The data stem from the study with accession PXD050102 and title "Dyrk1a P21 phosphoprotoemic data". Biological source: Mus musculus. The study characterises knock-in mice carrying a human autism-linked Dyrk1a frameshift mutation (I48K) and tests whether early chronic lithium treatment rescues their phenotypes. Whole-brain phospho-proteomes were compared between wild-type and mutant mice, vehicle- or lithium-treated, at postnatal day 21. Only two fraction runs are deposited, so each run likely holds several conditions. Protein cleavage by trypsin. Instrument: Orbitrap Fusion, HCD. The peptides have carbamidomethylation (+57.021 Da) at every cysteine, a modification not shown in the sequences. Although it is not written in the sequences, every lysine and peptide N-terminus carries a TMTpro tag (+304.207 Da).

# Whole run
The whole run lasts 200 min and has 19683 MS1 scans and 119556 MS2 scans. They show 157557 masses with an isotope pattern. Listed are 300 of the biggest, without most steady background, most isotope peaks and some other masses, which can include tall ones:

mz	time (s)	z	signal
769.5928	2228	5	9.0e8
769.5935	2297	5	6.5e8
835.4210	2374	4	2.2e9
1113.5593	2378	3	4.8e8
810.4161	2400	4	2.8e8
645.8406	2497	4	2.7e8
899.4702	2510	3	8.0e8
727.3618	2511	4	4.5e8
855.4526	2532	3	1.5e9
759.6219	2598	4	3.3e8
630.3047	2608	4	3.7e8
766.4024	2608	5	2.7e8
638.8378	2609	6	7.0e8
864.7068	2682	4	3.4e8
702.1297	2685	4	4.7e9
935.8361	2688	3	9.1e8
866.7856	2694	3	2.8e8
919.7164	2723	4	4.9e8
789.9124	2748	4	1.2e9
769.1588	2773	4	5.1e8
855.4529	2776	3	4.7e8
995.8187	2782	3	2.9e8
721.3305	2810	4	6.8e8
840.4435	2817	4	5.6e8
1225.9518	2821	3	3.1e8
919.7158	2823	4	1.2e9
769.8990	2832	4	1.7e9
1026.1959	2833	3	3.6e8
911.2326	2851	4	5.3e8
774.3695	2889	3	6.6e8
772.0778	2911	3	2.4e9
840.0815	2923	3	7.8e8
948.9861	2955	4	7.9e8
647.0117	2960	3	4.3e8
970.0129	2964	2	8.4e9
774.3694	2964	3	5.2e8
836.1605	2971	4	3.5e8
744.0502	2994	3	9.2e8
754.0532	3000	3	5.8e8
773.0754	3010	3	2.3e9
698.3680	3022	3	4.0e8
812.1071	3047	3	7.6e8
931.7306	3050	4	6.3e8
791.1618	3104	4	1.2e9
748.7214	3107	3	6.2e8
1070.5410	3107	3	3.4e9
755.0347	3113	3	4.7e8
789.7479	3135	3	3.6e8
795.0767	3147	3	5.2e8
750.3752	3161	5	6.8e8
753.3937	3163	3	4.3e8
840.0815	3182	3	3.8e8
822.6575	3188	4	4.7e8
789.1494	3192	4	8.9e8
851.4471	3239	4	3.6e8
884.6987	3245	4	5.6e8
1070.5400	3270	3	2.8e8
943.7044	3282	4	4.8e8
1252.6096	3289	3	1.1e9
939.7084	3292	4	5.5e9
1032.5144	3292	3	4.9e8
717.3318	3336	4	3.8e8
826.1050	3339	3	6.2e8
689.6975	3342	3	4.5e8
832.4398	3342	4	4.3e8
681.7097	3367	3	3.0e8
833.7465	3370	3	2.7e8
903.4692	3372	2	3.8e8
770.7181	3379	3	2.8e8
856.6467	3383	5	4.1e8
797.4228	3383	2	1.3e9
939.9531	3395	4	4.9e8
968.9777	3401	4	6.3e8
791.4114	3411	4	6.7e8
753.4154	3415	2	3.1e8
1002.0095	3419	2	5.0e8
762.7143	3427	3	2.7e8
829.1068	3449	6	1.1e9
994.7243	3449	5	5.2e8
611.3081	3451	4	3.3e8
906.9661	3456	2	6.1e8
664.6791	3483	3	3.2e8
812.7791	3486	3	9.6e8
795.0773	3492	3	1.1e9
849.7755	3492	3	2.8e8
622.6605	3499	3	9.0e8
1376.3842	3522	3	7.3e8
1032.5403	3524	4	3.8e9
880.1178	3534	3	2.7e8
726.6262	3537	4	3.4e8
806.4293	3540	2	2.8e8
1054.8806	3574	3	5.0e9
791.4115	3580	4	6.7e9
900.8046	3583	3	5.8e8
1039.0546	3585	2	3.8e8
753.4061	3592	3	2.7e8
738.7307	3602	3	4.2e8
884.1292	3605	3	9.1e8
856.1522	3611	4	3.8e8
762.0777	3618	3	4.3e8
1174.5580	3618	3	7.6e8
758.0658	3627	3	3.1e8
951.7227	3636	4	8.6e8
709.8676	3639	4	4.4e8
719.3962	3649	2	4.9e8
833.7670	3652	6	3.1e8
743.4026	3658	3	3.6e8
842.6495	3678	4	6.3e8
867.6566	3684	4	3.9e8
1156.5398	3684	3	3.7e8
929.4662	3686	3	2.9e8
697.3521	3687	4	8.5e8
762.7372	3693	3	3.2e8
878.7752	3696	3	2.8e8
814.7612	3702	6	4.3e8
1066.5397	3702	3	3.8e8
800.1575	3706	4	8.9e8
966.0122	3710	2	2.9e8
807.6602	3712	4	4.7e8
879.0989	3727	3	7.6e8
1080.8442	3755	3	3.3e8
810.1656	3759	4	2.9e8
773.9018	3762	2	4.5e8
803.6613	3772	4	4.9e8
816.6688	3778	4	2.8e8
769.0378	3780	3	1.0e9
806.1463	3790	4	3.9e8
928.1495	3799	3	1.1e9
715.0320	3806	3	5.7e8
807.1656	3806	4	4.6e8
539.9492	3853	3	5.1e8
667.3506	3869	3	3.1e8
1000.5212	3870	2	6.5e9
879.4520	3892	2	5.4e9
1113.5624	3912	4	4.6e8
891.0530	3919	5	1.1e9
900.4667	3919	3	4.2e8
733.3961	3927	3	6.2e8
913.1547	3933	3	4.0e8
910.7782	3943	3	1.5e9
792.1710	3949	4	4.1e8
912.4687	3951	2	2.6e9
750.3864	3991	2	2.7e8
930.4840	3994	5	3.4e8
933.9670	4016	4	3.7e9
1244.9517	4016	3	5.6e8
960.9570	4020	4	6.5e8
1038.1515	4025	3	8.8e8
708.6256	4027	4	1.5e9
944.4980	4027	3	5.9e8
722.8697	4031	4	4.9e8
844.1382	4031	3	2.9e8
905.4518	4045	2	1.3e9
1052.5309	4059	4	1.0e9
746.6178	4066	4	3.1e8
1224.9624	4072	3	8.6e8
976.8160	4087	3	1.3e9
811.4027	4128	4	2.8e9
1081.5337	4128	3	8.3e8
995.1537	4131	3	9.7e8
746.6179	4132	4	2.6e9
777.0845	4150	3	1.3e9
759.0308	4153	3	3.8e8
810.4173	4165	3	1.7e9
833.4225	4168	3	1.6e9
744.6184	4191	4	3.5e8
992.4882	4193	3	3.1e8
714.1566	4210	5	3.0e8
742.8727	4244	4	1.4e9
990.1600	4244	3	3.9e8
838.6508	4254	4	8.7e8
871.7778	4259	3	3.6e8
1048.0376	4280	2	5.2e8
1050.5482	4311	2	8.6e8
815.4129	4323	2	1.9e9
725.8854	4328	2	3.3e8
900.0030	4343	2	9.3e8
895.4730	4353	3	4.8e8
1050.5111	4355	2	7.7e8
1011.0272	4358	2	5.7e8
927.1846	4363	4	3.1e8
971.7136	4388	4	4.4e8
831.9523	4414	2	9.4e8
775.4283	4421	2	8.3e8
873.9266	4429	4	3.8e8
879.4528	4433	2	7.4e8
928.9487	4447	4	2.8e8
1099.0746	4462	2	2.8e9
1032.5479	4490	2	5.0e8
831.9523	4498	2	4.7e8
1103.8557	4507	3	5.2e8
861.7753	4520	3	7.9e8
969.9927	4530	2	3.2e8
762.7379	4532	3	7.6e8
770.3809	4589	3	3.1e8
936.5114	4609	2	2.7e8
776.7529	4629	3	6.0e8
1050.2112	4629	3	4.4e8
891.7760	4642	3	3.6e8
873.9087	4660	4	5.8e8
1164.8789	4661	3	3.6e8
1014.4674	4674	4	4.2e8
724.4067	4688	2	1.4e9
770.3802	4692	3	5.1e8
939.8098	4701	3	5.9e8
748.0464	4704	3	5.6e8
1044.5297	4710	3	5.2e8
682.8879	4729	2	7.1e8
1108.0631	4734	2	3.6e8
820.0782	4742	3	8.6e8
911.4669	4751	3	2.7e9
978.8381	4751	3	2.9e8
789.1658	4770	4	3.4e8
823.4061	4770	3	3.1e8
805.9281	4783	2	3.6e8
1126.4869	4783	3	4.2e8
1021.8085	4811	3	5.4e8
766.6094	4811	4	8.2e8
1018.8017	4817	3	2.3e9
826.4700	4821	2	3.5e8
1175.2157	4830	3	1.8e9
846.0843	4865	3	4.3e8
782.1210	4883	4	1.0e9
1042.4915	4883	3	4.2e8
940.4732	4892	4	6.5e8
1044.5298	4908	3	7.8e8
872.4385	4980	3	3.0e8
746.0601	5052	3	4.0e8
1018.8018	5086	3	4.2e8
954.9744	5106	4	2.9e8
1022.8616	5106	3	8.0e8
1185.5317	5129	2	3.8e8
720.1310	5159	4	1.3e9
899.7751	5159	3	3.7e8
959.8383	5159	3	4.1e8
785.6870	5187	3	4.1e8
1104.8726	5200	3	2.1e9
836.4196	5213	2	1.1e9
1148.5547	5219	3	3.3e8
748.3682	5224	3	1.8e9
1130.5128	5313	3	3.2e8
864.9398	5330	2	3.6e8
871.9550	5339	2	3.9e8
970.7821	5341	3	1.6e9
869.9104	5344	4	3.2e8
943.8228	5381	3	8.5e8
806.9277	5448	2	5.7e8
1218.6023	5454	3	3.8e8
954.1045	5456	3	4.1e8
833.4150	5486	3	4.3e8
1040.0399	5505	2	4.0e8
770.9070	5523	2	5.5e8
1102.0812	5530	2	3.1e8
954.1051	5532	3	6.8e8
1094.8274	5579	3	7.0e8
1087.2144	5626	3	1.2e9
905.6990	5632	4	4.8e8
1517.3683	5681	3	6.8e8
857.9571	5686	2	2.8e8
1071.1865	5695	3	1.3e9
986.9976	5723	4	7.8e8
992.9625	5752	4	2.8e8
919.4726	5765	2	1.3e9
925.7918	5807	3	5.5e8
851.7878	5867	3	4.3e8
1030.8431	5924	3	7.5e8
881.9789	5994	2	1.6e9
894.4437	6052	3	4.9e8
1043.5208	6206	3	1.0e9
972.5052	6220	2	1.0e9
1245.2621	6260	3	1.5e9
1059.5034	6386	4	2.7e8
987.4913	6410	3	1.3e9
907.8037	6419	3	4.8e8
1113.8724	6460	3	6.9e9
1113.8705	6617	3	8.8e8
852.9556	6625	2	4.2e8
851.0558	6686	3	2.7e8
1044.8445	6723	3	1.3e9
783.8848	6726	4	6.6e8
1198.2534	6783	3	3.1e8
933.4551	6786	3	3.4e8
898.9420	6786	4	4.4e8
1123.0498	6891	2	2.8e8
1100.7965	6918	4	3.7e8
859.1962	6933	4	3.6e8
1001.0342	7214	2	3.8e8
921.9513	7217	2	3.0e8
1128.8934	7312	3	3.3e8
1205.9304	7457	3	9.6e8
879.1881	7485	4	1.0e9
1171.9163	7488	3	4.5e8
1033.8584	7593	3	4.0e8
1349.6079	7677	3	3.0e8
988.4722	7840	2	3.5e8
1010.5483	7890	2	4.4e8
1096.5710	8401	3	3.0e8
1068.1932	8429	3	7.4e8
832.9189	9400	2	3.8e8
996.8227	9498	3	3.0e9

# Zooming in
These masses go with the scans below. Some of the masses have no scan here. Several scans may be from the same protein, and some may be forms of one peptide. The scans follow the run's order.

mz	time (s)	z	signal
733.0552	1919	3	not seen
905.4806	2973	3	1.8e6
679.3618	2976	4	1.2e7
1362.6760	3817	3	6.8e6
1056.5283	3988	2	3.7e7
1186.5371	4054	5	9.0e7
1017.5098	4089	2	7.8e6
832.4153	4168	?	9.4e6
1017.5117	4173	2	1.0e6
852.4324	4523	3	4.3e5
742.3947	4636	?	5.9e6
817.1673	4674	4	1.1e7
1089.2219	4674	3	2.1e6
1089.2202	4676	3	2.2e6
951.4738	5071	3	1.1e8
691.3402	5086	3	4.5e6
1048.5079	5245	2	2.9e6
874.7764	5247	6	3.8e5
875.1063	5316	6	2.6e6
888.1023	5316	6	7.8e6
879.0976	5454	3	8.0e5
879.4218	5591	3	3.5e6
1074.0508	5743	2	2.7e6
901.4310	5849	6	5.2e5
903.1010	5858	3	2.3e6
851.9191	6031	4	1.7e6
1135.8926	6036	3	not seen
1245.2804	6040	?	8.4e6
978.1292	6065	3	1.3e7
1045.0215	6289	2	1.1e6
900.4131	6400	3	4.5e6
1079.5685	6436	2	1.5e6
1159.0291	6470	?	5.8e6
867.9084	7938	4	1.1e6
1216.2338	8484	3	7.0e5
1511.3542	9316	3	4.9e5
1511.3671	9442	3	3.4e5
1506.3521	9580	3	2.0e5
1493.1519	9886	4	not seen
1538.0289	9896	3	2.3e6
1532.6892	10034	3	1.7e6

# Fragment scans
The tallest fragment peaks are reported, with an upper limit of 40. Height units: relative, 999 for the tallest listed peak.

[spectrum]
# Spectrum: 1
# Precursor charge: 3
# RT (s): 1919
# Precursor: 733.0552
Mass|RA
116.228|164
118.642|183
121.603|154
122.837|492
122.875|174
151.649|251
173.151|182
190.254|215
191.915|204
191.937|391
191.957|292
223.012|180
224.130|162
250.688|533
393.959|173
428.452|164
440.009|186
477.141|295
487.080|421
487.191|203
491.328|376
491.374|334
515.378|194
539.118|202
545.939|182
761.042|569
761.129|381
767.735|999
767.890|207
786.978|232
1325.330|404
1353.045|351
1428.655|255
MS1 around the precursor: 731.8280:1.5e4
Leading candidate: unassigned

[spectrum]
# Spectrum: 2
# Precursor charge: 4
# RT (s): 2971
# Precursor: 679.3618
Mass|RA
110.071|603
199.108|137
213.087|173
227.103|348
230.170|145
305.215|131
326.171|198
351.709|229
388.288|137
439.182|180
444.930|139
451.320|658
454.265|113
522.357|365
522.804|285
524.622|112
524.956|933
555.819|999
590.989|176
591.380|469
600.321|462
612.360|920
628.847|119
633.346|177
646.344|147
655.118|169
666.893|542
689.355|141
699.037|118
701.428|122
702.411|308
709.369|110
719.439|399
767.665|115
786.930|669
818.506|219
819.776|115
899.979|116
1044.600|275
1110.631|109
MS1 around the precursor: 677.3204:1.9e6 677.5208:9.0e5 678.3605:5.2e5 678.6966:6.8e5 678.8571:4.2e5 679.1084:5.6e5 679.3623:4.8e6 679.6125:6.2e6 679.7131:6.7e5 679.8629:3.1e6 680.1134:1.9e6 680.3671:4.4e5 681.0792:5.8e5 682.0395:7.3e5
Leading candidate: EKEDLHPDPEVQS(ph)AK [99%]
Peaks accounted for: [(110.071, "Imm-H"), (199.108, "internal PE-28"), (213.087, "internal PD"), (227.103, "internal PE"), (305.215, "whole tag"), (326.171, "internal PEV"), (439.182, "internal PDPE"), (451.320, "y1"), (454.265, "b6^3+"), (522.357, "y2"), (522.804, "y7-98^2+"), (524.956, "b8^3+"), (555.819, "b4^2+"), (591.380, "y3-98"), (600.321, "b10^3+"), (612.360, "b5^2+"), (628.847, "y9-98^2+"), (633.346, "b11^3+"), (689.355, "y3"), (719.439, "y4-98"), (786.930, "b8^2+"), (818.506, "y5-98"), (899.979, "b10^2+"), (1044.600, "y7-98"), (1110.631, "b4")]

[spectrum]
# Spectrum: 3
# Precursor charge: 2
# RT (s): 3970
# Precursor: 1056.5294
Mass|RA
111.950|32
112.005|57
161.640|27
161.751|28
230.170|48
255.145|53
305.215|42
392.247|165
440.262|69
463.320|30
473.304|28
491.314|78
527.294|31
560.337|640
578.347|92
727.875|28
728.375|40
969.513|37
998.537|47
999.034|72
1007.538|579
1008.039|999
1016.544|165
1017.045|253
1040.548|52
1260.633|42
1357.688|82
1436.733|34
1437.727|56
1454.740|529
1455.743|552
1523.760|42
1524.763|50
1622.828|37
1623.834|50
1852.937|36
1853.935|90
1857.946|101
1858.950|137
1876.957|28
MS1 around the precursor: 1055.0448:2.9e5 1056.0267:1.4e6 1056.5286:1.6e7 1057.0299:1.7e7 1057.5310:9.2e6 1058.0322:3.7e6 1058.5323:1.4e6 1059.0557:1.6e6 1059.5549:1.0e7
Leading candidate: SVS(ph)PPGYAAQTAASPAPR [99%]
Peaks accounted for: [(255.145, "y2-17"), (305.215, "whole tag"), (392.247, "b1"), (440.262, "y4"), (463.320, "a2"), (473.304, "b2-18"), (491.314, "b2"), (527.294, "y5"), (560.337, "b3-98"), (727.875, "y15^2+"), (728.375, "y15^2+ isotope"), (969.513, "y10"), (1007.538, "precursor-98^2+"), (1008.039, "precursor-98^2+ isotope"), (1040.548, "y11"), (1260.633, "y13"), (1357.688, "y14"), (1436.733, "y15-18"), (1437.727, "y15-18 isotope"), (1454.740, "y15"), (1455.743, "y15 isotope"), (1523.760, "y16-98"), (1524.763, "y16-98 isotope"), (1622.828, "y17-98"), (1623.834, "y17-98 isotope")]

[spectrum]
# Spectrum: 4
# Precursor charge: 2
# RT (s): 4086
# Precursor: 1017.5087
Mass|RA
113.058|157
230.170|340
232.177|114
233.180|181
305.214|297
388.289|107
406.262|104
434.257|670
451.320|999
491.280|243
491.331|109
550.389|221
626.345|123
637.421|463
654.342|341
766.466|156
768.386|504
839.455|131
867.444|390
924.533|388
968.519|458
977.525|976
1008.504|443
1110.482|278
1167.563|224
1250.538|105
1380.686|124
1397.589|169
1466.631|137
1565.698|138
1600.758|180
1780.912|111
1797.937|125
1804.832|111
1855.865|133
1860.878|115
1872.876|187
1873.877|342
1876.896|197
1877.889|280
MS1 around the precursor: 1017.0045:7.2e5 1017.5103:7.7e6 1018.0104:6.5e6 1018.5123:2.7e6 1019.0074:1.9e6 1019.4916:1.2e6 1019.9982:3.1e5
Leading candidate: EGYNVY(ph)GTESVK [99%]
Peaks accounted for: [(305.214, "whole tag"), (406.262, "a1"), (434.257, "b1"), (451.320, "y1"), (491.280, "b2"), (550.389, "y2"), (626.345, "a3"), (637.421, "y3"), (654.342, "b3"), (766.466, "y4"), (768.386, "b4"), (924.533, "y6"), (968.519, "precursor-98^2+"), (1008.504, "precursor-18^2+"), (1110.482, "b6"), (1167.563, "y7"), (1250.538, "b8-18"), (1380.686, "y9"), (1397.589, "b9"), (1466.631, "b10-18"), (1565.698, "b11-18"), (1600.758, "y11")]

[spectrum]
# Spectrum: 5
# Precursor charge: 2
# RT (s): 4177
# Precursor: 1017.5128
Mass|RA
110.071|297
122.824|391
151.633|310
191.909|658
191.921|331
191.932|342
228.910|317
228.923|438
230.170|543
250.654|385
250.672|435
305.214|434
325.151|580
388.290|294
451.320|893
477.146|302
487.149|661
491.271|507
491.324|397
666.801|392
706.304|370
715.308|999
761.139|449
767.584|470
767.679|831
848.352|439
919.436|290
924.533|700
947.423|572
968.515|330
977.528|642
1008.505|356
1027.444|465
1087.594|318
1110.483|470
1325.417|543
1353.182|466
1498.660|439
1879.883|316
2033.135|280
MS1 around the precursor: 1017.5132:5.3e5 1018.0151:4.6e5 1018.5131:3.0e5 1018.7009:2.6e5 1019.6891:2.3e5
The same precursor as scan 4, but 2 min later. A modification may sit on another residue here, which would move the fragments between the two sites. Shared peaks include that scan's b6, y1 and y6.
Leading candidate: EGY(ph)NVYGTESVK [90%]
Peaks accounted for: [(305.214, "whole tag"), (451.320, "y1"), (848.352, "b4"), (924.533, "y6"), (947.423, "b5"), (968.515, "precursor-98^2+"), (1008.505, "precursor-18^2+"), (1087.594, "y7"), (1110.483, "b6")]

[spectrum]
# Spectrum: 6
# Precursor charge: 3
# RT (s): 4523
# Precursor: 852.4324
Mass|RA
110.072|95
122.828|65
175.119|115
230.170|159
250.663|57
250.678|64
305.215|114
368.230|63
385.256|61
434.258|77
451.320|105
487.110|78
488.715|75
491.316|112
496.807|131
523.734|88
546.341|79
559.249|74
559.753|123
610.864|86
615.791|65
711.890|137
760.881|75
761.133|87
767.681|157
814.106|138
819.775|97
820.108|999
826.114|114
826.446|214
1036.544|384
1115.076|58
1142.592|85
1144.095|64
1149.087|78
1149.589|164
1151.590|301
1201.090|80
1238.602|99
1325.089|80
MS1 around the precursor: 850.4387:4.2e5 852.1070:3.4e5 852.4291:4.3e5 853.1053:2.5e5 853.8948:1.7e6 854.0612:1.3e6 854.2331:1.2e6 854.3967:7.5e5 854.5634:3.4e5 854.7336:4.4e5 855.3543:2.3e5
Leading candidate: EKGS(ph)VESNGSSTATFPLR [90%]
Peaks accounted for: [(175.119, "y1"), (305.215, "whole tag"), (368.230, "y3-17"), (385.256, "y3"), (434.258, "b1"), (496.807, "b4-98^2+"), (546.341, "b5-98^2+"), (610.864, "b6-98^2+"), (819.775, "precursor-98^3+"), (1036.544, "y10")]

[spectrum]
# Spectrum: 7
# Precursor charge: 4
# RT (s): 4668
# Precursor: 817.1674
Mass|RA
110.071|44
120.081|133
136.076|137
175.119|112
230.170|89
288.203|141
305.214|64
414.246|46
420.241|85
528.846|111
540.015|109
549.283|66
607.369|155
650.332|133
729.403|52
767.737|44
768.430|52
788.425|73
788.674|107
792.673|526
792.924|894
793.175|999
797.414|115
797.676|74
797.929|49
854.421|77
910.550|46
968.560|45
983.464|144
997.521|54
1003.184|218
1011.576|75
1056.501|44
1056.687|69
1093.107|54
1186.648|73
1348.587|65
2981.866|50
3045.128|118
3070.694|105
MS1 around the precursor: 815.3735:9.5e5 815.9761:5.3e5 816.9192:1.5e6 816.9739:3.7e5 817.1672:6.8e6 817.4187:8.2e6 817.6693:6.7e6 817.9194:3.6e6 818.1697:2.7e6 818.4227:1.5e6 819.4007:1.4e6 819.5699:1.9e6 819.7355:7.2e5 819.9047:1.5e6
Leading candidate: DETFGEYSDSDEKPLKGS(ph)LR [99%]
Peaks accounted for: [(120.081, "Imm-F"), (136.076, "Imm-Y"), (175.119, "y1"), (288.203, "y2"), (305.214, "whole tag"), (414.246, "y4-98"), (420.241, "b1"), (528.846, "y7-98^2+"), (549.283, "b2"), (650.332, "b3"), (792.673, "precursor-98^4+"), (792.924, "precursor-98^4+ isotope"), (793.175, "precursor-98^4+ 2nd isotope"), (854.421, "b5"), (910.550, "y11-98^2+"), (983.464, "b6"), (1011.576, "y13-98^2+"), (1056.501, "b13^2+"), (1056.687, "y7-98"), (1093.107, "y14-98^2+"), (1348.587, "b9")]

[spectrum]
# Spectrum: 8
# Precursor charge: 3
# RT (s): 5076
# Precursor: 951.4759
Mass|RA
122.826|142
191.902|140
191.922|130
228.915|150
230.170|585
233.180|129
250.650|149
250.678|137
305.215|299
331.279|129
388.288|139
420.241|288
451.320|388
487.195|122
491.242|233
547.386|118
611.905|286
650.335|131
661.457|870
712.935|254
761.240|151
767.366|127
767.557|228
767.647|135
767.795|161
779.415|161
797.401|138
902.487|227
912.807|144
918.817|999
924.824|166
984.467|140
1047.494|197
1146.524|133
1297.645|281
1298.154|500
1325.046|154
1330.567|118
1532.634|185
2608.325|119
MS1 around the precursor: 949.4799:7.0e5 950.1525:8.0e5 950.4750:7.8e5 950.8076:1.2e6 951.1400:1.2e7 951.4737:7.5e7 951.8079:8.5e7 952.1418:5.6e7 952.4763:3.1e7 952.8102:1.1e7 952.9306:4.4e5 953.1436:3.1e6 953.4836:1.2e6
Leading candidate: DETFGEYS(ph)DSDEKPLK [90%]; alternatively DETFGEYSDS(ph)DEKPLK [5%]
Peaks accounted for, assuming the first: [(305.215, "whole tag"), (420.241, "b1"), (451.320, "y1"), (547.386, "y4^2+"), (611.905, "y5^2+"), (650.335, "b3"), (661.457, "y3"), (712.935, "y7^2+"), (797.401, "b4"), (918.817, "precursor-98^3+"), (1047.494, "b13-98^2+"), (1146.524, "b7"), (1330.567, "b9-98"), (1532.634, "b11-98")]

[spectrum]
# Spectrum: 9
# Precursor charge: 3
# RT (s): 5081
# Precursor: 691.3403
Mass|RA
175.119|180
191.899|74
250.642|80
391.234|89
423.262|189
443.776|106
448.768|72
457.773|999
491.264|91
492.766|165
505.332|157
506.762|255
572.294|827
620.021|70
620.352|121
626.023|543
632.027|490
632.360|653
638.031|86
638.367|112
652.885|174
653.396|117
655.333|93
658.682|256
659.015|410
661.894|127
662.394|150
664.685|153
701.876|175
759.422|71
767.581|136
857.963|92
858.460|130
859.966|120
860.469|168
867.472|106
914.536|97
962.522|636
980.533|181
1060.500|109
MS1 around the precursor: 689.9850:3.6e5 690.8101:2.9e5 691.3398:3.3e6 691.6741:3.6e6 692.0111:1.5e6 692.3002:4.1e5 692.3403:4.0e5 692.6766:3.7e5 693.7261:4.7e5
Leading candidate: SLPSRS(ph)PPIT(ph)PNWR [90%]
Peaks accounted for: [(175.119, "y1"), (423.262, "b5^2+"), (457.773, "b6-98^2+"), (505.332, "b2"), (506.762, "b6^2+"), (572.294, "y4"), (655.333, "y5-98"), (658.682, "precursor-98^3+"), (659.015, "precursor-98^3+ isotope"), (701.876, "b10-98^2+"), (914.536, "b6-98"), (962.522, "y8-98"), (1060.500, "y8")]

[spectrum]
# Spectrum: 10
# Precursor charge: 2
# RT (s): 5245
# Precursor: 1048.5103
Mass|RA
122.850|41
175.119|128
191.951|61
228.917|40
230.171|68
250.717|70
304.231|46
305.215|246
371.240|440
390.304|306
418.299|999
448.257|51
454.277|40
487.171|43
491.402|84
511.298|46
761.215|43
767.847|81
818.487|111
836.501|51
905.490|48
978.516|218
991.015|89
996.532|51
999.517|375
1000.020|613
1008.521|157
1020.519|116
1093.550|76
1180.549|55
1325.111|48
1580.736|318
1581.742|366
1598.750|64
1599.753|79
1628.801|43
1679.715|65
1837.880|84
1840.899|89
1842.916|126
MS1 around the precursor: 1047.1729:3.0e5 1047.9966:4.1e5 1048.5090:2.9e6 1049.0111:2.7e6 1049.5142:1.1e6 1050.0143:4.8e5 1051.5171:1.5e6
Leading candidate: LPSTSDDCPPIGT(ph)PVR [99%]
Peaks accounted for: [(175.119, "y1"), (305.215, "whole tag"), (371.240, "y3"), (390.304, "a1"), (418.299, "b1"), (454.277, "y4-98"), (511.298, "y5-98"), (818.487, "y8-98"), (905.490, "b6"), (978.516, "y9-98"), (999.517, "precursor-98^2+"), (1000.020, "precursor-98^2+ isotope"), (1020.519, "b7"), (1093.550, "y10-98"), (1180.549, "b8"), (1580.736, "y15-98"), (1581.742, "y15-98 isotope")]

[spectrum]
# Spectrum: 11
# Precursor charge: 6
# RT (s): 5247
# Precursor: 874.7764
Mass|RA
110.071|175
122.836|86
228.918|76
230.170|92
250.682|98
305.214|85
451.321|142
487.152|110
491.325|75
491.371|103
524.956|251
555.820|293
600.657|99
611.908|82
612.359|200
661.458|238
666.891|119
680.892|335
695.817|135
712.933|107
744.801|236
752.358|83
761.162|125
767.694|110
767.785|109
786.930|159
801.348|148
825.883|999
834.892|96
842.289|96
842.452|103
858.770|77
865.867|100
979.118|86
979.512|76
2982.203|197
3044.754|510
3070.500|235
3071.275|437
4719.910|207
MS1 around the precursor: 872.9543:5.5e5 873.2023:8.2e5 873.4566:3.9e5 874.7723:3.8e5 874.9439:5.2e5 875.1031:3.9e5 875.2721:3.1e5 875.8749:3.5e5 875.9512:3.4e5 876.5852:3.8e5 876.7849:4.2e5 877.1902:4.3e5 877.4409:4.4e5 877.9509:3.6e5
Leading candidate: EKEDLHPDPEVQS(ph)AKDETFGEYS(ph)DSDEKPLK [45%]; alternatively EKEDLHPDPEVQSAKDET(ph)FGEYS(ph)DSDEKPLK [20%]; alternatively EKEDLHPDPEVQS(ph)AKDET(ph)FGEYSDSDEKPLK [5%]; alternatively EKEDLHPDPEVQS(ph)AKDETFGEY(ph)SDSDEKPLK [5%]; alternatively something unlisted [25%]
Peaks accounted for, assuming the first: [(110.071, "Imm-H"), (305.214, "whole tag"), (451.321, "y1"), (524.956, "b8^3+"), (555.820, "b4^2+"), (611.908, "y5^2+"), (612.359, "b5^2+"), (661.458, "y3"), (680.892, "b6^2+"), (712.933, "y7^2+"), (786.930, "b8^2+")]

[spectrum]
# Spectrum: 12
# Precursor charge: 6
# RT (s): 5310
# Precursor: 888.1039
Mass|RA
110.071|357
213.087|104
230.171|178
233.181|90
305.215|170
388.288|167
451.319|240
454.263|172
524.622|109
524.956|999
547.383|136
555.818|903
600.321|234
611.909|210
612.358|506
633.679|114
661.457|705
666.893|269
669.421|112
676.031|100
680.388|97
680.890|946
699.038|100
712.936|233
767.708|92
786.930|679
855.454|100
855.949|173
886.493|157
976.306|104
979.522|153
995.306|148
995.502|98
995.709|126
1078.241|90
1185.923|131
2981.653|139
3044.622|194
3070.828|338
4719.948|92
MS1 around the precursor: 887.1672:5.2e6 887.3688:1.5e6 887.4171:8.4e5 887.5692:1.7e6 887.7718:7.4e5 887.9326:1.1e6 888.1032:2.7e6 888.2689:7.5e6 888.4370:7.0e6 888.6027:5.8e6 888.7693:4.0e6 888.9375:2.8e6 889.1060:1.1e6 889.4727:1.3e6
Relative to scan 8, this peptide measures about 2471.17 Da heavier. Recurring here: that scan's y1, y3, y4^2+, y5^2+ and y7^2+.
Leading candidate: EKEDLHPDPEVQS(ph)AKDET(ph)FGEYS(ph)DSDEKPLK [70%]; alternatively something unlisted [30%]
Peaks accounted for: [(110.071, "Imm-H"), (213.087, "internal PD"), (305.215, "whole tag"), (451.319, "y1"), (454.263, "b6^3+"), (524.956, "b8^3+"), (547.383, "y4^2+"), (555.818, "b4^2+"), (600.321, "b10^3+"), (611.909, "y5^2+"), (612.358, "b5^2+"), (661.457, "y3"), (669.421, "y6^2+"), (676.031, "b12^3+"), (680.890, "b6^2+"), (712.936, "y7^2+"), (786.930, "b8^2+"), (886.493, "y10-98^2+"), (979.522, "y12-98^2+")]

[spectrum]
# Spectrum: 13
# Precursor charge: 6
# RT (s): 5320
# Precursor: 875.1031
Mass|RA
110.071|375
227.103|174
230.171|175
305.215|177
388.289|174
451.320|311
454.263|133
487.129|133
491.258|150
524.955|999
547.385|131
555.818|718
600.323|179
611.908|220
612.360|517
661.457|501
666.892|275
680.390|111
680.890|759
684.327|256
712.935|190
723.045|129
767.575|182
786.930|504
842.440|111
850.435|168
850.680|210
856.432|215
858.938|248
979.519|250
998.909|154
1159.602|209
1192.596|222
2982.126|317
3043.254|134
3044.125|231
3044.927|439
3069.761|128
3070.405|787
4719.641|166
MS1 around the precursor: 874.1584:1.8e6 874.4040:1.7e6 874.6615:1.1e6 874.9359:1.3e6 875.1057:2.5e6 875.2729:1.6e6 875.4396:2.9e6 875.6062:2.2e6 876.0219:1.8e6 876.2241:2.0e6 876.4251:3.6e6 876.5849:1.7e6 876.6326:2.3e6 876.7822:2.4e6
Leading candidate: EKEDLHPDPEVQS(ph)AKDETFGEYS(ph)DSDEKPLK with an M+2 precursor [50%]; alternatively EKEDLHPDPEVQSAKDET(ph)FGEYS(ph)DSDEKPLK with an M+2 precursor [20%]; alternatively something unlisted [30%]
Peaks accounted for, assuming the first: [(110.071, "Imm-H"), (227.103, "internal PE"), (305.215, "whole tag"), (451.320, "y1"), (454.263, "b6^3+"), (524.955, "b8^3+"), (547.385, "y4^2+"), (555.818, "b4^2+"), (600.323, "b10^3+"), (611.908, "y5^2+"), (612.360, "b5^2+"), (661.457, "y3"), (680.890, "b6^2+"), (712.935, "y7^2+"), (786.930, "b8^2+"), (979.519, "y12-98^2+")]

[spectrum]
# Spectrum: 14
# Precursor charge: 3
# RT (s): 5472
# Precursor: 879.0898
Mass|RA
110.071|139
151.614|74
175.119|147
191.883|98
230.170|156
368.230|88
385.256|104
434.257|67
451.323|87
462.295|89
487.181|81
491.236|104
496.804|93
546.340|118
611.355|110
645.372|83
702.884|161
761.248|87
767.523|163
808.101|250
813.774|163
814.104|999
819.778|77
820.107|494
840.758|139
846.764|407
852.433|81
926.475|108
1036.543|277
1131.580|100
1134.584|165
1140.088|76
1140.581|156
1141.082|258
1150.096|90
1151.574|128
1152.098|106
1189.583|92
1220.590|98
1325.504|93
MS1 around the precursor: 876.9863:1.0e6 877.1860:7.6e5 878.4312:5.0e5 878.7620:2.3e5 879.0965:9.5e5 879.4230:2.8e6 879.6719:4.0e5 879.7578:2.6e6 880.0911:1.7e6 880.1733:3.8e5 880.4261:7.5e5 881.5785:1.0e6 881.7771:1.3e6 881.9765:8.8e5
Relative to scan 6, this peptide measures about 79.97 Da heavier. Recurring here: scan 6's b1, y1, y3 and y10.
Leading candidate: EKGS(ph)VES(ph)NGSSTATFPLR [80%]; alternatively something unlisted [20%]
Peaks accounted for: [(175.119, "y1"), (368.230, "y3-17"), (385.256, "y3"), (434.257, "b1"), (462.295, "b3^2+"), (496.804, "b4-98^2+"), (546.340, "b5-98^2+"), (1036.543, "y10")]

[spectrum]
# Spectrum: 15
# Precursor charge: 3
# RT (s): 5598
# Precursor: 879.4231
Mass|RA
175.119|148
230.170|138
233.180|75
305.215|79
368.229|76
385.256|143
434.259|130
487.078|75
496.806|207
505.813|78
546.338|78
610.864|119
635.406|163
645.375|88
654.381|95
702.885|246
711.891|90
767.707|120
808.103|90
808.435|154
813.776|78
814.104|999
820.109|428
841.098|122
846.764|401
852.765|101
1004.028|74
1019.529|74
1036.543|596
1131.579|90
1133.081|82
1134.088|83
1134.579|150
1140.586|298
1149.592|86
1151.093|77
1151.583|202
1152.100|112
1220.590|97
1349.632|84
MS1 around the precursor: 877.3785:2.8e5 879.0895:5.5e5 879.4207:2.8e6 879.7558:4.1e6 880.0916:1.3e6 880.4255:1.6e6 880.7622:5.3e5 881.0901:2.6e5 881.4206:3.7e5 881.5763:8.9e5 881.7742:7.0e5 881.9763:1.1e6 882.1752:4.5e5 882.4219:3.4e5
Relative to scan 6, the neutral mass is about 80.97 Da heavier. Shared peaks include scan 6's b1, y1, y3 and y10.
Leading candidate: EKGS(ph)VES(ph)N(deam)GSSTATFPLR [90%]
Peaks accounted for: [(175.119, "y1"), (305.215, "whole tag"), (368.229, "y3-17"), (385.256, "y3"), (434.259, "b1"), (496.806, "b4-98^2+"), (546.338, "b5-98^2+"), (610.864, "b6-98^2+"), (846.764, "precursor-98^3+"), (1019.529, "y10-17"), (1036.543, "y10"), (1151.583, "y11"), (1220.590, "y12-98"), (1349.632, "y13-98")]

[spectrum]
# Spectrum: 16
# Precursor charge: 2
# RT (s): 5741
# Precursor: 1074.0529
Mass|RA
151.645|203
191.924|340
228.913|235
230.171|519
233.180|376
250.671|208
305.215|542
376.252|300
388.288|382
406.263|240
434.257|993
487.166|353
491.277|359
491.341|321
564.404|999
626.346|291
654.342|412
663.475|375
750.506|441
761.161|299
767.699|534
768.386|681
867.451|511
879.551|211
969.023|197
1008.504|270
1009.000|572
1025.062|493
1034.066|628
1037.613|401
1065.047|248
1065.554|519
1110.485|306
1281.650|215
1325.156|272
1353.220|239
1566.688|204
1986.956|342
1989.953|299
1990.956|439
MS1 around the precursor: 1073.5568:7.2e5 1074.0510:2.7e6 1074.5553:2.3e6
Relative to scan 5, the neutral mass is about 113.08 Da heavier. Shared peaks include scan 5's b6. Shifted by that mass: scan 5's y1 to 564.404 (y2 here), y6 to 1037.613 (y7 here).
Leading candidate: EGYNVY(ph)GTESVKI [99%]
Peaks accounted for: [(305.215, "whole tag"), (406.263, "a1"), (434.257, "b1"), (491.277, "b2"), (564.404, "y2"), (626.346, "a3"), (654.342, "b3"), (663.475, "y3"), (750.506, "y4"), (768.386, "b4"), (867.451, "b5"), (879.551, "y5"), (1008.504, "b12^2+"), (1009.000, "b12^2+ isotope"), (1025.062, "precursor-98^2+"), (1037.613, "y7"), (1065.047, "precursor-18^2+"), (1065.554, "precursor-18^2+ isotope"), (1110.485, "b6")]

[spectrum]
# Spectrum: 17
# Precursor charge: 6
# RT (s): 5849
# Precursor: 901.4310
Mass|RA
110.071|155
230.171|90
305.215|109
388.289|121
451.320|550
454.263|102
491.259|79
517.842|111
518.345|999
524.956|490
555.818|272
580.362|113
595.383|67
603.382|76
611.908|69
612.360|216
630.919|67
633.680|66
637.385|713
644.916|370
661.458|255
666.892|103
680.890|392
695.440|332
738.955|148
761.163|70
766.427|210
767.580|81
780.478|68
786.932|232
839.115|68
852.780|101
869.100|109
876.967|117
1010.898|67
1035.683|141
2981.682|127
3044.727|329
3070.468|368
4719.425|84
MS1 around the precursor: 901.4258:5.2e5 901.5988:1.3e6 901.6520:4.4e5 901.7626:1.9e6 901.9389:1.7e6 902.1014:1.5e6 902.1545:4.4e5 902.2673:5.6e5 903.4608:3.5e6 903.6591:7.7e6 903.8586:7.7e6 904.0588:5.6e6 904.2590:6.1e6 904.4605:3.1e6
Leading candidate: EKEDLHPDPEVQS(ph)AKDET(ph)FGEYS(ph)DS(ph)DEKPLK [20%]; alternatively EKEDLHPDPEVQS(ph)AKDETFGEY(ph)S(ph)DS(ph)DEKPLK [15%]; alternatively EKEDLHPDPEVQS(ph)AKDET(ph)FGEY(ph)S(ph)DSDEKPLK [5%]; alternatively EKEDLHPDPEVQSAKDET(ph)FGEY(ph)S(ph)DS(ph)DEKPLK [5%]; alternatively something unlisted [55%]
Peaks accounted for, assuming the first: [(110.071, "Imm-H"), (305.215, "whole tag"), (451.320, "y1"), (454.263, "b6^3+"), (524.956, "b8^3+"), (555.818, "b4^2+"), (611.908, "y5^2+"), (612.360, "b5^2+"), (661.458, "y3"), (680.890, "b6^2+"), (786.932, "b8^2+")]

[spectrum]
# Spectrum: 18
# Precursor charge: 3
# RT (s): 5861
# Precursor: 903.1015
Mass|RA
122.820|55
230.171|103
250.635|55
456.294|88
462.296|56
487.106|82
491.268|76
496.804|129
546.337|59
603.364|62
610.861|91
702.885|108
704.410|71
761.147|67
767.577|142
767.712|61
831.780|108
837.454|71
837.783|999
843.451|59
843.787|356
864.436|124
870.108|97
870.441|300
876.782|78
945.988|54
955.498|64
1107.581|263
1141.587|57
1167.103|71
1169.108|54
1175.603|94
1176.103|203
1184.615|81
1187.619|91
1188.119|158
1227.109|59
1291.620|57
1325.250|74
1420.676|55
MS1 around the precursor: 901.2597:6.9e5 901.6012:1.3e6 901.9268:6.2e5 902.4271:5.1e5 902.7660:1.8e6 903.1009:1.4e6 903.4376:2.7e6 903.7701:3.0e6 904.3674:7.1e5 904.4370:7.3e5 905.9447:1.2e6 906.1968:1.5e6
Leading candidate: EKGS(ph)VES(ph)N(deam)GSSTATFPLRA [90%]
Peaks accounted for: [(456.294, "y4"), (462.296, "b3^2+"), (496.804, "b4-98^2+"), (546.337, "b5-98^2+"), (603.364, "y5"), (610.861, "b6-98^2+"), (704.410, "y6"), (870.441, "precursor-98^3+"), (1107.581, "y11"), (1291.620, "y13-98"), (1420.676, "y14-98")]

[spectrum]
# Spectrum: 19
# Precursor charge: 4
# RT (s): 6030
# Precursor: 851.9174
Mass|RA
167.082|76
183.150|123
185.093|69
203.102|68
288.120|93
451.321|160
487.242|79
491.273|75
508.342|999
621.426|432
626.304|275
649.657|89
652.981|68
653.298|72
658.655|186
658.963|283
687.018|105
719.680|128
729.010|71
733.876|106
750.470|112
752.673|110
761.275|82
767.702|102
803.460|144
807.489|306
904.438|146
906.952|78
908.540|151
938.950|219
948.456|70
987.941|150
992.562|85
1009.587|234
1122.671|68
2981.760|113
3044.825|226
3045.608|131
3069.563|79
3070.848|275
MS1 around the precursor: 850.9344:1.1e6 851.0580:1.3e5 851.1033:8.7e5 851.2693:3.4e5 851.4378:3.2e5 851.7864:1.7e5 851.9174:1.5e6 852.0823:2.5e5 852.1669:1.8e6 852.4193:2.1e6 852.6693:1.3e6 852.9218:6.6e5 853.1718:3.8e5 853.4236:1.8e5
Leading candidate: ALGAADLM(ox)EHHSGS(ph)QS(ph)PLLTTGELGK [45%]; alternatively ALGAADLM(ox)EHHS(ph)GSQS(ph)PLLTTGELGK [40%]; alternatively something unlisted [15%]
Peaks accounted for, assuming the first: [(185.093, "internal TT-18"), (203.102, "internal TT"), (288.120, "internal TGE"), (451.321, "y1"), (508.342, "y2"), (621.426, "y3"), (733.876, "b11^2+"), (750.470, "y4"), (803.460, "b6"), (807.489, "y5"), (904.438, "b15-98^2+"), (908.540, "y6"), (987.941, "b16-98^2+"), (992.562, "y7-17"), (1009.587, "y7"), (1122.671, "y8")]

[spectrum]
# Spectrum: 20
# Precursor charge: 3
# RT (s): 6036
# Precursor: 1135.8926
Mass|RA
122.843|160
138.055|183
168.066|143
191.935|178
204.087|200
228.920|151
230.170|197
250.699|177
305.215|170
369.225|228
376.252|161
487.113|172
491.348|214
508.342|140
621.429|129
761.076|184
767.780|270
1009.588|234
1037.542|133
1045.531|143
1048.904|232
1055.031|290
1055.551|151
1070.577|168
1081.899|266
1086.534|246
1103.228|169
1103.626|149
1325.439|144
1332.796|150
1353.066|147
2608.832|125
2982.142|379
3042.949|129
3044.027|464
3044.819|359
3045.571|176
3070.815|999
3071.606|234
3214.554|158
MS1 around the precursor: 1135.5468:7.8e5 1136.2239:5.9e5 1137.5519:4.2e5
Leading candidate: ALGAADLM(ox)EHHS(ph)GSQS(ph)PLLTTGELGK with an M+1 precursor [30%]; alternatively ALGAADLM(ox)EHHSGS(ph)QS(ph)PLLTTGELGK with an M+1 precursor [25%]; alternatively ALGAADLM(ox)EHHS(ph)GS(ph)QSPLLTTGELGK with an M+1 precursor [5%]; alternatively something unlisted [40%]
Peaks accounted for, assuming the first: [(305.215, "whole tag"), (376.252, "b1"), (508.342, "y2"), (621.429, "y3"), (1009.588, "y7")]

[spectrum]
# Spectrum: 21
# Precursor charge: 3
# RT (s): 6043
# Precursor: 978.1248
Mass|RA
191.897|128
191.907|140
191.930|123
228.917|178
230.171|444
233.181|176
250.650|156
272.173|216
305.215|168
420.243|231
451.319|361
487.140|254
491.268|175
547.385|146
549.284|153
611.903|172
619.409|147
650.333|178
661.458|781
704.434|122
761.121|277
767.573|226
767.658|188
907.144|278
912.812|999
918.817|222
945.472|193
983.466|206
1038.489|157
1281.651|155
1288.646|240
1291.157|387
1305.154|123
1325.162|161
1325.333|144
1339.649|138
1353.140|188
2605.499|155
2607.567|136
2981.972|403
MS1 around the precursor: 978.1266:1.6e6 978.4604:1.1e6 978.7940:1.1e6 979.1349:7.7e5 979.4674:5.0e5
Leading candidate: DETFGEYS(ph)DS(ph)DEKPLK [45%]; alternatively DETFGEY(ph)S(ph)DSDEKPLK [30%]; alternatively DETFGEY(ph)SDS(ph)DEKPLK [25%]
Peaks accounted for, assuming the first: [(305.215, "whole tag"), (420.243, "b1"), (451.319, "y1"), (547.385, "y4^2+"), (549.284, "b2"), (611.903, "y5^2+"), (650.333, "b3"), (661.458, "y3"), (945.472, "precursor-98^3+"), (983.466, "b6")]

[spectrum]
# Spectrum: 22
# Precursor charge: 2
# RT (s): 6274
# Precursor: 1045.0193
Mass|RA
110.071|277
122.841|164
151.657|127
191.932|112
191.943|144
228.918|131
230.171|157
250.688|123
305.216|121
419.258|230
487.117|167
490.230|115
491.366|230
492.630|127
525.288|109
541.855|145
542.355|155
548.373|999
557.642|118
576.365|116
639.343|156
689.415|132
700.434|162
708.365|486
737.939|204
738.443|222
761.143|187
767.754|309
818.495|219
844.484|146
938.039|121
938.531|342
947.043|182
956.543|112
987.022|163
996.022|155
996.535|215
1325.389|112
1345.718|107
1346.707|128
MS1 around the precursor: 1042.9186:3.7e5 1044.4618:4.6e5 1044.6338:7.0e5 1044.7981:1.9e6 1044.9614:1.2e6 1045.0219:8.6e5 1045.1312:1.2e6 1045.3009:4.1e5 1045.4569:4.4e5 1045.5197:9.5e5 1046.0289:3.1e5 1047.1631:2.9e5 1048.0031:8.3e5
Leading candidate: NYGS(ph)PLISGST(ph)PK [45%]; alternatively NYGS(ph)PLIS(ph)GSTPK [25%]; alternatively NYGS(ph)PLISGS(ph)TPK [15%]; alternatively something unlisted [15%]
Peaks accounted for, assuming the first: [(305.216, "whole tag"), (419.258, "b1"), (548.373, "y2"), (639.343, "b3"), (708.365, "b4-98"), (996.022, "precursor-98^2+")]

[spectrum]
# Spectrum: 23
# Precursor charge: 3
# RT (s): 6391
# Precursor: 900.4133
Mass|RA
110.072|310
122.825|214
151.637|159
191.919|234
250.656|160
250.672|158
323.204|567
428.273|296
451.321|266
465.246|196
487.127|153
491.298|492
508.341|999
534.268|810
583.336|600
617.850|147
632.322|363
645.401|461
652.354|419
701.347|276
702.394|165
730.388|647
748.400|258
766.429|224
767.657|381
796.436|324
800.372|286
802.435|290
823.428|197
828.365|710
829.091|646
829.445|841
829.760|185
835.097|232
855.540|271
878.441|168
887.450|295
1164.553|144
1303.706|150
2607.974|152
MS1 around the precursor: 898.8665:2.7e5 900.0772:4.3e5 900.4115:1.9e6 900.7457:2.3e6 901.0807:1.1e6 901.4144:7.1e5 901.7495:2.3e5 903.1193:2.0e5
Leading candidate: no confident match

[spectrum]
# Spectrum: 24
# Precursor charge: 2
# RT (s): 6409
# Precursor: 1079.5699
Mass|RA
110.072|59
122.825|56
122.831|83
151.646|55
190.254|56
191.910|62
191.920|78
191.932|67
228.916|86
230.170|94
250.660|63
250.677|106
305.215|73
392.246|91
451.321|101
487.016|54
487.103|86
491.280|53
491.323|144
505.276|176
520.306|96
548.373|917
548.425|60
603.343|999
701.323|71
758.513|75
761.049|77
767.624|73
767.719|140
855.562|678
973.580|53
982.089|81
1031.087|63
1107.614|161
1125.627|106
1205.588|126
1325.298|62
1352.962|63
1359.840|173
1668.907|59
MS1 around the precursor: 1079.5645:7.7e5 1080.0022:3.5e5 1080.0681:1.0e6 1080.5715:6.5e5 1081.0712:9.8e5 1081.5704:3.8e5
Leading candidate: SQT(ph)PPGVAT(ph)PPIPK [99%]
Peaks accounted for: [(305.215, "whole tag"), (392.246, "b1"), (451.321, "y1"), (520.306, "b2"), (548.373, "y2"), (603.343, "b3-98"), (701.323, "b3"), (758.513, "y4"), (855.562, "y5"), (1107.614, "y7"), (1205.588, "b9-98"), (1359.840, "y11-98"), (1668.907, "y13-98")]

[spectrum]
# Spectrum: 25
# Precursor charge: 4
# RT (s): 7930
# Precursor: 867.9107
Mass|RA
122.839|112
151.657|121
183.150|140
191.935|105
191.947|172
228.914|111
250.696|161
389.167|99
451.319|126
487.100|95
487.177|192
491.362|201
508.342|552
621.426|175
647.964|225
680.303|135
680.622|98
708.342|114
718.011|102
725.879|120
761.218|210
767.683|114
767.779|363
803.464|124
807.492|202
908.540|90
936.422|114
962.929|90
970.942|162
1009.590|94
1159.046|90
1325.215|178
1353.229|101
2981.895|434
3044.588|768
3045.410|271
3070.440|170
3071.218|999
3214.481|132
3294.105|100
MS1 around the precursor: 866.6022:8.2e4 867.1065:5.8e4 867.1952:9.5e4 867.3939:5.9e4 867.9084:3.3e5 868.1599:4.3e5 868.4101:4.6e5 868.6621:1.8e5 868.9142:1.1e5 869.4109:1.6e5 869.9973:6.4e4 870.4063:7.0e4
Leading candidate: ALGAADLMEHHS(ph)GS(ph)QS(ph)PLLTTGELGK [80%]; alternatively something unlisted [20%]
Peaks accounted for: [(389.167, "internal TTGE"), (451.319, "y1"), (508.342, "y2"), (621.426, "y3"), (725.879, "b11^2+"), (803.464, "b6"), (807.492, "y5"), (908.540, "y6"), (936.422, "b15-98^2+"), (1009.590, "y7")]

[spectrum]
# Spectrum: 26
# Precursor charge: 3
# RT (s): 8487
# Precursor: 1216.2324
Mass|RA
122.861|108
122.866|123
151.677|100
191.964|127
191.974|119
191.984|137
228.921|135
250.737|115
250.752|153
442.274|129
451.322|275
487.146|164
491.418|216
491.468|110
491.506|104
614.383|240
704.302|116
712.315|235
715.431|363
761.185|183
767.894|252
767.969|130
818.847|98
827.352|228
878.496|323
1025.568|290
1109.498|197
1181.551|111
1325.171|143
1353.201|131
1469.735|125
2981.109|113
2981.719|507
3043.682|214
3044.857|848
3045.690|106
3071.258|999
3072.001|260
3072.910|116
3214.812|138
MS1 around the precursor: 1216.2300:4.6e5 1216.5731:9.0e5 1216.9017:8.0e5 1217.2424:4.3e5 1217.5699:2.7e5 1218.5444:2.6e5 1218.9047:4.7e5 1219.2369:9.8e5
Leading candidate: HSS(ph)ADNLANEM(ox)TYITETEDVFYTYK [50%]; alternatively HS(ph)SADNLANEM(ox)TYITETEDVFYTYK [40%]
Peaks accounted for, assuming the first: [(442.274, "b1"), (451.322, "y1"), (614.383, "y2"), (712.315, "b10^2+"), (715.431, "y3"), (827.352, "b12-18^2+"), (878.496, "y4"), (1025.568, "y5"), (1109.498, "b7")]

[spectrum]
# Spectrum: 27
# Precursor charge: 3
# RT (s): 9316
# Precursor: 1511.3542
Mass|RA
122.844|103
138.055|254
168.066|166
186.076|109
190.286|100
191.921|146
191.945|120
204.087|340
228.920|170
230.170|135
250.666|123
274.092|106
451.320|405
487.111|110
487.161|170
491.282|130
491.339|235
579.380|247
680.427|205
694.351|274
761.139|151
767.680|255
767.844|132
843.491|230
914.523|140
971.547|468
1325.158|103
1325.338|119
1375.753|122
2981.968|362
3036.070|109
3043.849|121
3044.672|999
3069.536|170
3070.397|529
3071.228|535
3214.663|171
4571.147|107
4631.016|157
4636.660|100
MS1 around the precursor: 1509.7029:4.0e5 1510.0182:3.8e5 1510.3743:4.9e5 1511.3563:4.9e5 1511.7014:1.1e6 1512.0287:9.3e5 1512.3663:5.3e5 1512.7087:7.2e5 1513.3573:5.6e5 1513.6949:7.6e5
Leading candidate: NM(ox)QPTES(ph)ADSLVEYGEGDQSIFNEDGSFIGAYTGAK [20%]; alternatively NM(ox)QPTESADS(ph)LVEYGEGDQSIFNEDGSFIGAYTGAK [15%]; alternatively NM(ox)QPT(ph)ESADSLVEYGEGDQSIFNEDGSFIGAYTGAK [10%]; alternatively NM(ox)QPTESADSLVEYGEGDQS(ph)IFNEDGSFIGAYTGAK [10%]; alternatively something unlisted [45%]
Peaks accounted for, assuming the first: [(451.320, "y1"), (579.380, "y3"), (680.427, "y4"), (694.351, "b3"), (843.491, "y5"), (914.523, "y6"), (971.547, "y7"), (1375.753, "y11")]

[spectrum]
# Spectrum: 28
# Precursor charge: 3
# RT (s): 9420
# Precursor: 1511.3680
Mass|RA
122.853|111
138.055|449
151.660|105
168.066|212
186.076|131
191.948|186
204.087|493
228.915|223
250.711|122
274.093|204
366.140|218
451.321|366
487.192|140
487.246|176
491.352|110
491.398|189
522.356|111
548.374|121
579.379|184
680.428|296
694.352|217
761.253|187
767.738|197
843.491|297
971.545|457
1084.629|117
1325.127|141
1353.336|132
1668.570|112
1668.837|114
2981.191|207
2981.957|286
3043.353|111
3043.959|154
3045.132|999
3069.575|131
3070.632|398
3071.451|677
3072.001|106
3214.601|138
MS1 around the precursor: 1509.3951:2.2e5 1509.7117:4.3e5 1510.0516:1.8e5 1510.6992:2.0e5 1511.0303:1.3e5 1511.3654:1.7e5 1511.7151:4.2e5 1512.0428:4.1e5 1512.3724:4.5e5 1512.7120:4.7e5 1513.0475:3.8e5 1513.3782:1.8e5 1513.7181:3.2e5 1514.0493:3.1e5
Leading candidate: NM(ox)QPTES(ph)ADSLVEYGEGDQSIFNEDGSFIGAYTGAK [25%]; alternatively NM(ox)QPTESADS(ph)LVEYGEGDQSIFNEDGSFIGAYTGAK [20%]; alternatively NM(ox)QPT(ph)ESADSLVEYGEGDQSIFNEDGSFIGAYTGAK [15%]; alternatively NM(ox)QPTESADSLVEYGEGDQSIFNEDGS(ph)FIGAYTGAK [15%]; alternatively something unlisted [25%]
Peaks accounted for, assuming the first: [(451.321, "y1"), (522.356, "y2"), (579.379, "y3"), (680.428, "y4"), (694.352, "b3"), (843.491, "y5"), (971.545, "y7"), (1084.629, "y8"), (3071.451, "y26")]

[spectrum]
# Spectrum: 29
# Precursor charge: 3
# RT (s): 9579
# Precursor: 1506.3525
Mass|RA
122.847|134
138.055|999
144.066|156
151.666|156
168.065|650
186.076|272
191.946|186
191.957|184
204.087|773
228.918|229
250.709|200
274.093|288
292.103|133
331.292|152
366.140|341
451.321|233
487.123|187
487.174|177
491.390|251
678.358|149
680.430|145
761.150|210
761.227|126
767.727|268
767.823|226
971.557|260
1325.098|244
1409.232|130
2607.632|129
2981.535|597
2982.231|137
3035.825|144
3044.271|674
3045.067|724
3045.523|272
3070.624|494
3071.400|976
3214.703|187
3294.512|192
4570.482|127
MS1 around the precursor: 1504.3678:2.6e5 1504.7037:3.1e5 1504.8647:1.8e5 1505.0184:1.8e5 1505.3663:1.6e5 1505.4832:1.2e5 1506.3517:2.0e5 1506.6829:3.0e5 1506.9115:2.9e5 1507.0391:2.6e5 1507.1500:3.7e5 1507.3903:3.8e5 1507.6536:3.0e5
Leading candidate: NMQPTES(ph)ADSLVEYGEGDQSIFNEDGSFIGAYTGAK with an M+1 precursor [10%]; alternatively NMQPTESADS(ph)LVEYGEGDQSIFNEDGSFIGAYTGAK with an M+1 precursor [10%]; alternatively NMQPTESADSLVEYGEGDQSIFNEDGS(ph)FIGAYTGAK with an M+1 precursor [10%]; alternatively NMQPT(ph)ESADSLVEYGEGDQSIFNEDGSFIGAYTGAK with an M+1 precursor [10%]; alternatively something unlisted [60%]
Peaks accounted for, assuming the first: [(451.321, "y1"), (678.358, "b3"), (680.430, "y4"), (971.557, "y7")]

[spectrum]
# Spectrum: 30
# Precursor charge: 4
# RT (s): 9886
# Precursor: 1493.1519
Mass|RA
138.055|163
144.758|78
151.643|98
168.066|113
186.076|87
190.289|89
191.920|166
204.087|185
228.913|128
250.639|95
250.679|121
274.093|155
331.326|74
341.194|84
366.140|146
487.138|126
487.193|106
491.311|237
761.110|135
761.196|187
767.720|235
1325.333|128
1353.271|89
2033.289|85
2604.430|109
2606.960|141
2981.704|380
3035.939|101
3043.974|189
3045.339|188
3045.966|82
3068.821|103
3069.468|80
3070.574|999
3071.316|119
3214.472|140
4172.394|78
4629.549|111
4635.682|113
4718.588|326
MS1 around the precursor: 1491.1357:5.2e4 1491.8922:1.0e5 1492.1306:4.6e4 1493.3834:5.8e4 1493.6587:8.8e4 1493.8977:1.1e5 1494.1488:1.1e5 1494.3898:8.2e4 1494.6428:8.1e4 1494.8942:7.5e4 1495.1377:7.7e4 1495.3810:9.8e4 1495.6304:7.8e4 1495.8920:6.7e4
Leading candidate: unidentified

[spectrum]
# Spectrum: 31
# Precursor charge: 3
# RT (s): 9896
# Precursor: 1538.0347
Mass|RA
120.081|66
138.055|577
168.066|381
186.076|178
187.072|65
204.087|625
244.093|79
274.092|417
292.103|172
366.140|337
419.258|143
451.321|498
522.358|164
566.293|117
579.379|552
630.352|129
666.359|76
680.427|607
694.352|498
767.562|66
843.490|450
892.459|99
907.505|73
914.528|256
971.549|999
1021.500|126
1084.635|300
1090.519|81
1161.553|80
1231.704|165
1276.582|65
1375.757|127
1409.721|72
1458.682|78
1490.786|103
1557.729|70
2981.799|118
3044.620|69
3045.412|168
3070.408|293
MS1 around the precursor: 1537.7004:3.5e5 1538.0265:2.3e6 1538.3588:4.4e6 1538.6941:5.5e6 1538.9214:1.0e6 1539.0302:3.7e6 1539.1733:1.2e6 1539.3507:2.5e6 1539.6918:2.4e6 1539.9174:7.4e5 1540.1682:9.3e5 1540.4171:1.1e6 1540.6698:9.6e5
Leading candidate: NM(ox)QPTES(ph)ADS(ph)LVEYGEGDQSIFNEDGSFIGAYTGAK [35%]; alternatively NM(ox)QPTES(ph)ADSLVEYGEGDQS(ph)IFNEDGSFIGAYTGAK [35%]; alternatively NM(ox)QPTES(ph)ADSLVEY(ph)GEGDQSIFNEDGSFIGAYTGAK [10%]; alternatively NM(ox)QPTESADS(ph)LVEYGEGDQS(ph)IFNEDGSFIGAYTGAK [5%]; alternatively something unlisted [15%]
Peaks accounted for, assuming the first: [(120.081, "Imm-F"), (187.072, "internal AD"), (244.093, "internal DQ"), (419.258, "b1"), (451.321, "y1"), (522.358, "y2"), (566.293, "b2"), (579.379, "y3"), (630.352, "b3-64"), (666.359, "a3"), (680.427, "y4"), (694.352, "b3"), (843.490, "y5"), (892.459, "b5"), (914.528, "y6"), (971.549, "y7"), (1021.500, "b6"), (1084.635, "y8"), (1090.519, "b7-98"), (1161.553, "b8-98"), (1231.704, "y9"), (1276.582, "b9-98"), (1375.757, "y11"), (1490.786, "y12")]

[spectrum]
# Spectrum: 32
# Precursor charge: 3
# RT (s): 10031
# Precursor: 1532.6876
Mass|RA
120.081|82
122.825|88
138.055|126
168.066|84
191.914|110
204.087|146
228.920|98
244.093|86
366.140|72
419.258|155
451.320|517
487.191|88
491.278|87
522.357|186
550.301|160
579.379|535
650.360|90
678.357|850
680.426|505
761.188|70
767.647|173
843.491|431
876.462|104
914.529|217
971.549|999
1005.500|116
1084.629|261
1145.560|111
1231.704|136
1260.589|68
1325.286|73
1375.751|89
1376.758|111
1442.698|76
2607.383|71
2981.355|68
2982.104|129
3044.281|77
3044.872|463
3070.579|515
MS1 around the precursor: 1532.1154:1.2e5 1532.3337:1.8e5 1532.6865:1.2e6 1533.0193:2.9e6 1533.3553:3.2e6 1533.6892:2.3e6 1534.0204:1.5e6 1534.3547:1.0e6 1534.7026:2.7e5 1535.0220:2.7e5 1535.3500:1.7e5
Leading candidate: NMQPTES(ph)ADS(ph)LVEYGEGDQSIFNEDGSFIGAYTGAK [35%]; alternatively NMQPTES(ph)ADSLVEYGEGDQS(ph)IFNEDGSFIGAYTGAK [35%]; alternatively NMQPTES(ph)ADSLVEY(ph)GEGDQSIFNEDGSFIGAYTGAK [10%]; alternatively NMQPTESADS(ph)LVEYGEGDQS(ph)IFNEDGSFIGAYTGAK [5%]; alternatively something unlisted [15%]
Peaks accounted for, assuming the first: [(120.081, "Imm-F"), (244.093, "internal DQ"), (419.258, "b1"), (451.320, "y1"), (522.357, "y2"), (550.301, "b2"), (579.379, "y3"), (650.360, "a3"), (678.357, "b3"), (680.426, "y4"), (843.491, "y5"), (876.462, "b5"), (914.529, "y6"), (971.549, "y7"), (1005.500, "b6"), (1084.629, "y8"), (1145.560, "b8-98"), (1231.704, "y9"), (1260.589, "b9-98"), (1375.751, "y11"), (1376.758, "y11 isotope")]

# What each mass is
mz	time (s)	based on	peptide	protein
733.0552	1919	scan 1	unknown	-
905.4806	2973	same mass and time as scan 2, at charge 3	EKEDLHPDPEVQS(ph)AK	Chl1
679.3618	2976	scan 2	EKEDLHPDPEVQS(ph)AK	Chl1
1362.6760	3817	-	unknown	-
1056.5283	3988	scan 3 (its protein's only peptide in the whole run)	SVS(ph)PPGYAAQTAASPAPR	Adcy5 (rests on one peptide)
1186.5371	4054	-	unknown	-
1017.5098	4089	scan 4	EGYNVY(ph)GTESVK	Gria3
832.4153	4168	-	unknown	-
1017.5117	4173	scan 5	EGY(ph)NVYGTESVK	Gria3
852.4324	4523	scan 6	EKGS(ph)VESNGSSTATFPLR	Chl1
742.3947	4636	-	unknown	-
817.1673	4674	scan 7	DETFGEYSDSDEKPLKGS(ph)LR	Chl1
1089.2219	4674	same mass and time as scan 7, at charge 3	DETFGEYSDSDEKPLKGS(ph)LR	Chl1
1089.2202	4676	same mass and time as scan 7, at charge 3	DETFGEYSDSDEKPLKGS(ph)LR	Chl1
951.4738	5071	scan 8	DETFGEYS(ph)DSDEKPLK (site uncertain)	Chl1
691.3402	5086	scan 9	SLPSRS(ph)PPIT(ph)PNWR	Ptpn3
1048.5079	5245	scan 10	LPSTSDDCPPIGT(ph)PVR	Med1
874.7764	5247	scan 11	EKEDLHPDPEVQS(ph)AKDETFGEYS(ph)DSDEKPLK (only a guess)	Chl1, if the peptide is right
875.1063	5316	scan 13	EKEDLHPDPEVQS(ph)AKDETFGEYS(ph)DSDEKPLK with an M+2 precursor (uncertain)	Chl1, if the peptide is right
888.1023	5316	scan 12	EKEDLHPDPEVQS(ph)AKDET(ph)FGEYS(ph)DSDEKPLK (uncertain)	Chl1, if the peptide is right
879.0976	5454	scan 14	EKGS(ph)VES(ph)NGSSTATFPLR (uncertain)	Chl1, if the peptide is right
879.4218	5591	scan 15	EKGS(ph)VES(ph)N(deam)GSSTATFPLR	Chl1
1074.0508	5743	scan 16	EGYNVY(ph)GTESVKI	Gria3
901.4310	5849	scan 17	EKEDLHPDPEVQS(ph)AKDET(ph)FGEYS(ph)DS(ph)DEKPLK (only a guess)	Chl1, if the peptide is right
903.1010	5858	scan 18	EKGS(ph)VES(ph)N(deam)GSSTATFPLRA	Chl1
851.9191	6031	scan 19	ALGAADLM(ox)EHHSGS(ph)QS(ph)PLLTTGELGK (site uncertain)	Med1
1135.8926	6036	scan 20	ALGAADLM(ox)EHHS(ph)GSQS(ph)PLLTTGELGK with an M+1 precursor (only a guess)	Med1, if the peptide is right
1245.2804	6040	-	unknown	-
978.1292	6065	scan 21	DETFGEYS(ph)DS(ph)DEKPLK (site uncertain)	Chl1
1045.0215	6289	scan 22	NYGS(ph)PLISGST(ph)PK (site uncertain)	Med1
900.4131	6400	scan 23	unknown	-
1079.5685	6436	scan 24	SQT(ph)PPGVAT(ph)PPIPK	Med1
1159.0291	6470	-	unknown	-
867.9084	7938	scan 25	ALGAADLMEHHS(ph)GS(ph)QS(ph)PLLTTGELGK (uncertain)	Med1, if the peptide is right
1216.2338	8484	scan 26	HSS(ph)ADNLANEM(ox)TYITETEDVFYTYK (site uncertain)	Ptpn3
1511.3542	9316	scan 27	NM(ox)QPTES(ph)ADSLVEYGEGDQSIFNEDGSFIGAYTGAK (only a guess)	Chl1, if the peptide is right
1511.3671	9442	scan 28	NM(ox)QPTES(ph)ADSLVEYGEGDQSIFNEDGSFIGAYTGAK (only a guess)	Chl1, if the peptide is right
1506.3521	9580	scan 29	NMQPTES(ph)ADSLVEYGEGDQSIFNEDGSFIGAYTGAK with an M+1 precursor (only a guess)	Chl1, if the peptide is right
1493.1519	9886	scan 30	unknown	-
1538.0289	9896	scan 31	NM(ox)QPTES(ph)ADS(ph)LVEYGEGDQSIFNEDGSFIGAYTGAK (site uncertain)	Chl1
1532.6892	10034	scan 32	NMQPTES(ph)ADS(ph)LVEYGEGDQSIFNEDGSFIGAYTGAK (site uncertain)	Chl1

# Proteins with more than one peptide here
- Scans 2, 6, 7, 8, 15, 18, 21, 31 and 32: 6 peptides of Neural cell adhesion molecule L1-like protein (Chl1, P70232). These scans cover residues 1116-1150 and 1155-1209 of its 1209 residues. Scans 11, 12, 13, 14, 17, 27, 28 and 29 may belong here too.
- Scans 4, 5 and 16: 2 peptides of Glutamate receptor 3 (Gria3, Q9Z2W9). These scans cover residues 876-888 of its 888 residues.
- Scans 9 and 26: 2 peptides of Tyrosine-protein phosphatase non-receptor type 3 (Ptpn3, A2ALK8). These scans cover residues 367-380 and 393-417 of its 913 residues.
- Scans 10, 19, 22 and 24: 4 peptides of Mediator of RNA polymerase II transcription subunit 1 (Med1, Q925J9). These scans cover residues 793-808, 940-965, 1049-1062 and 1432-1444 of its 1575 residues. Scans 20 and 25 may belong here too.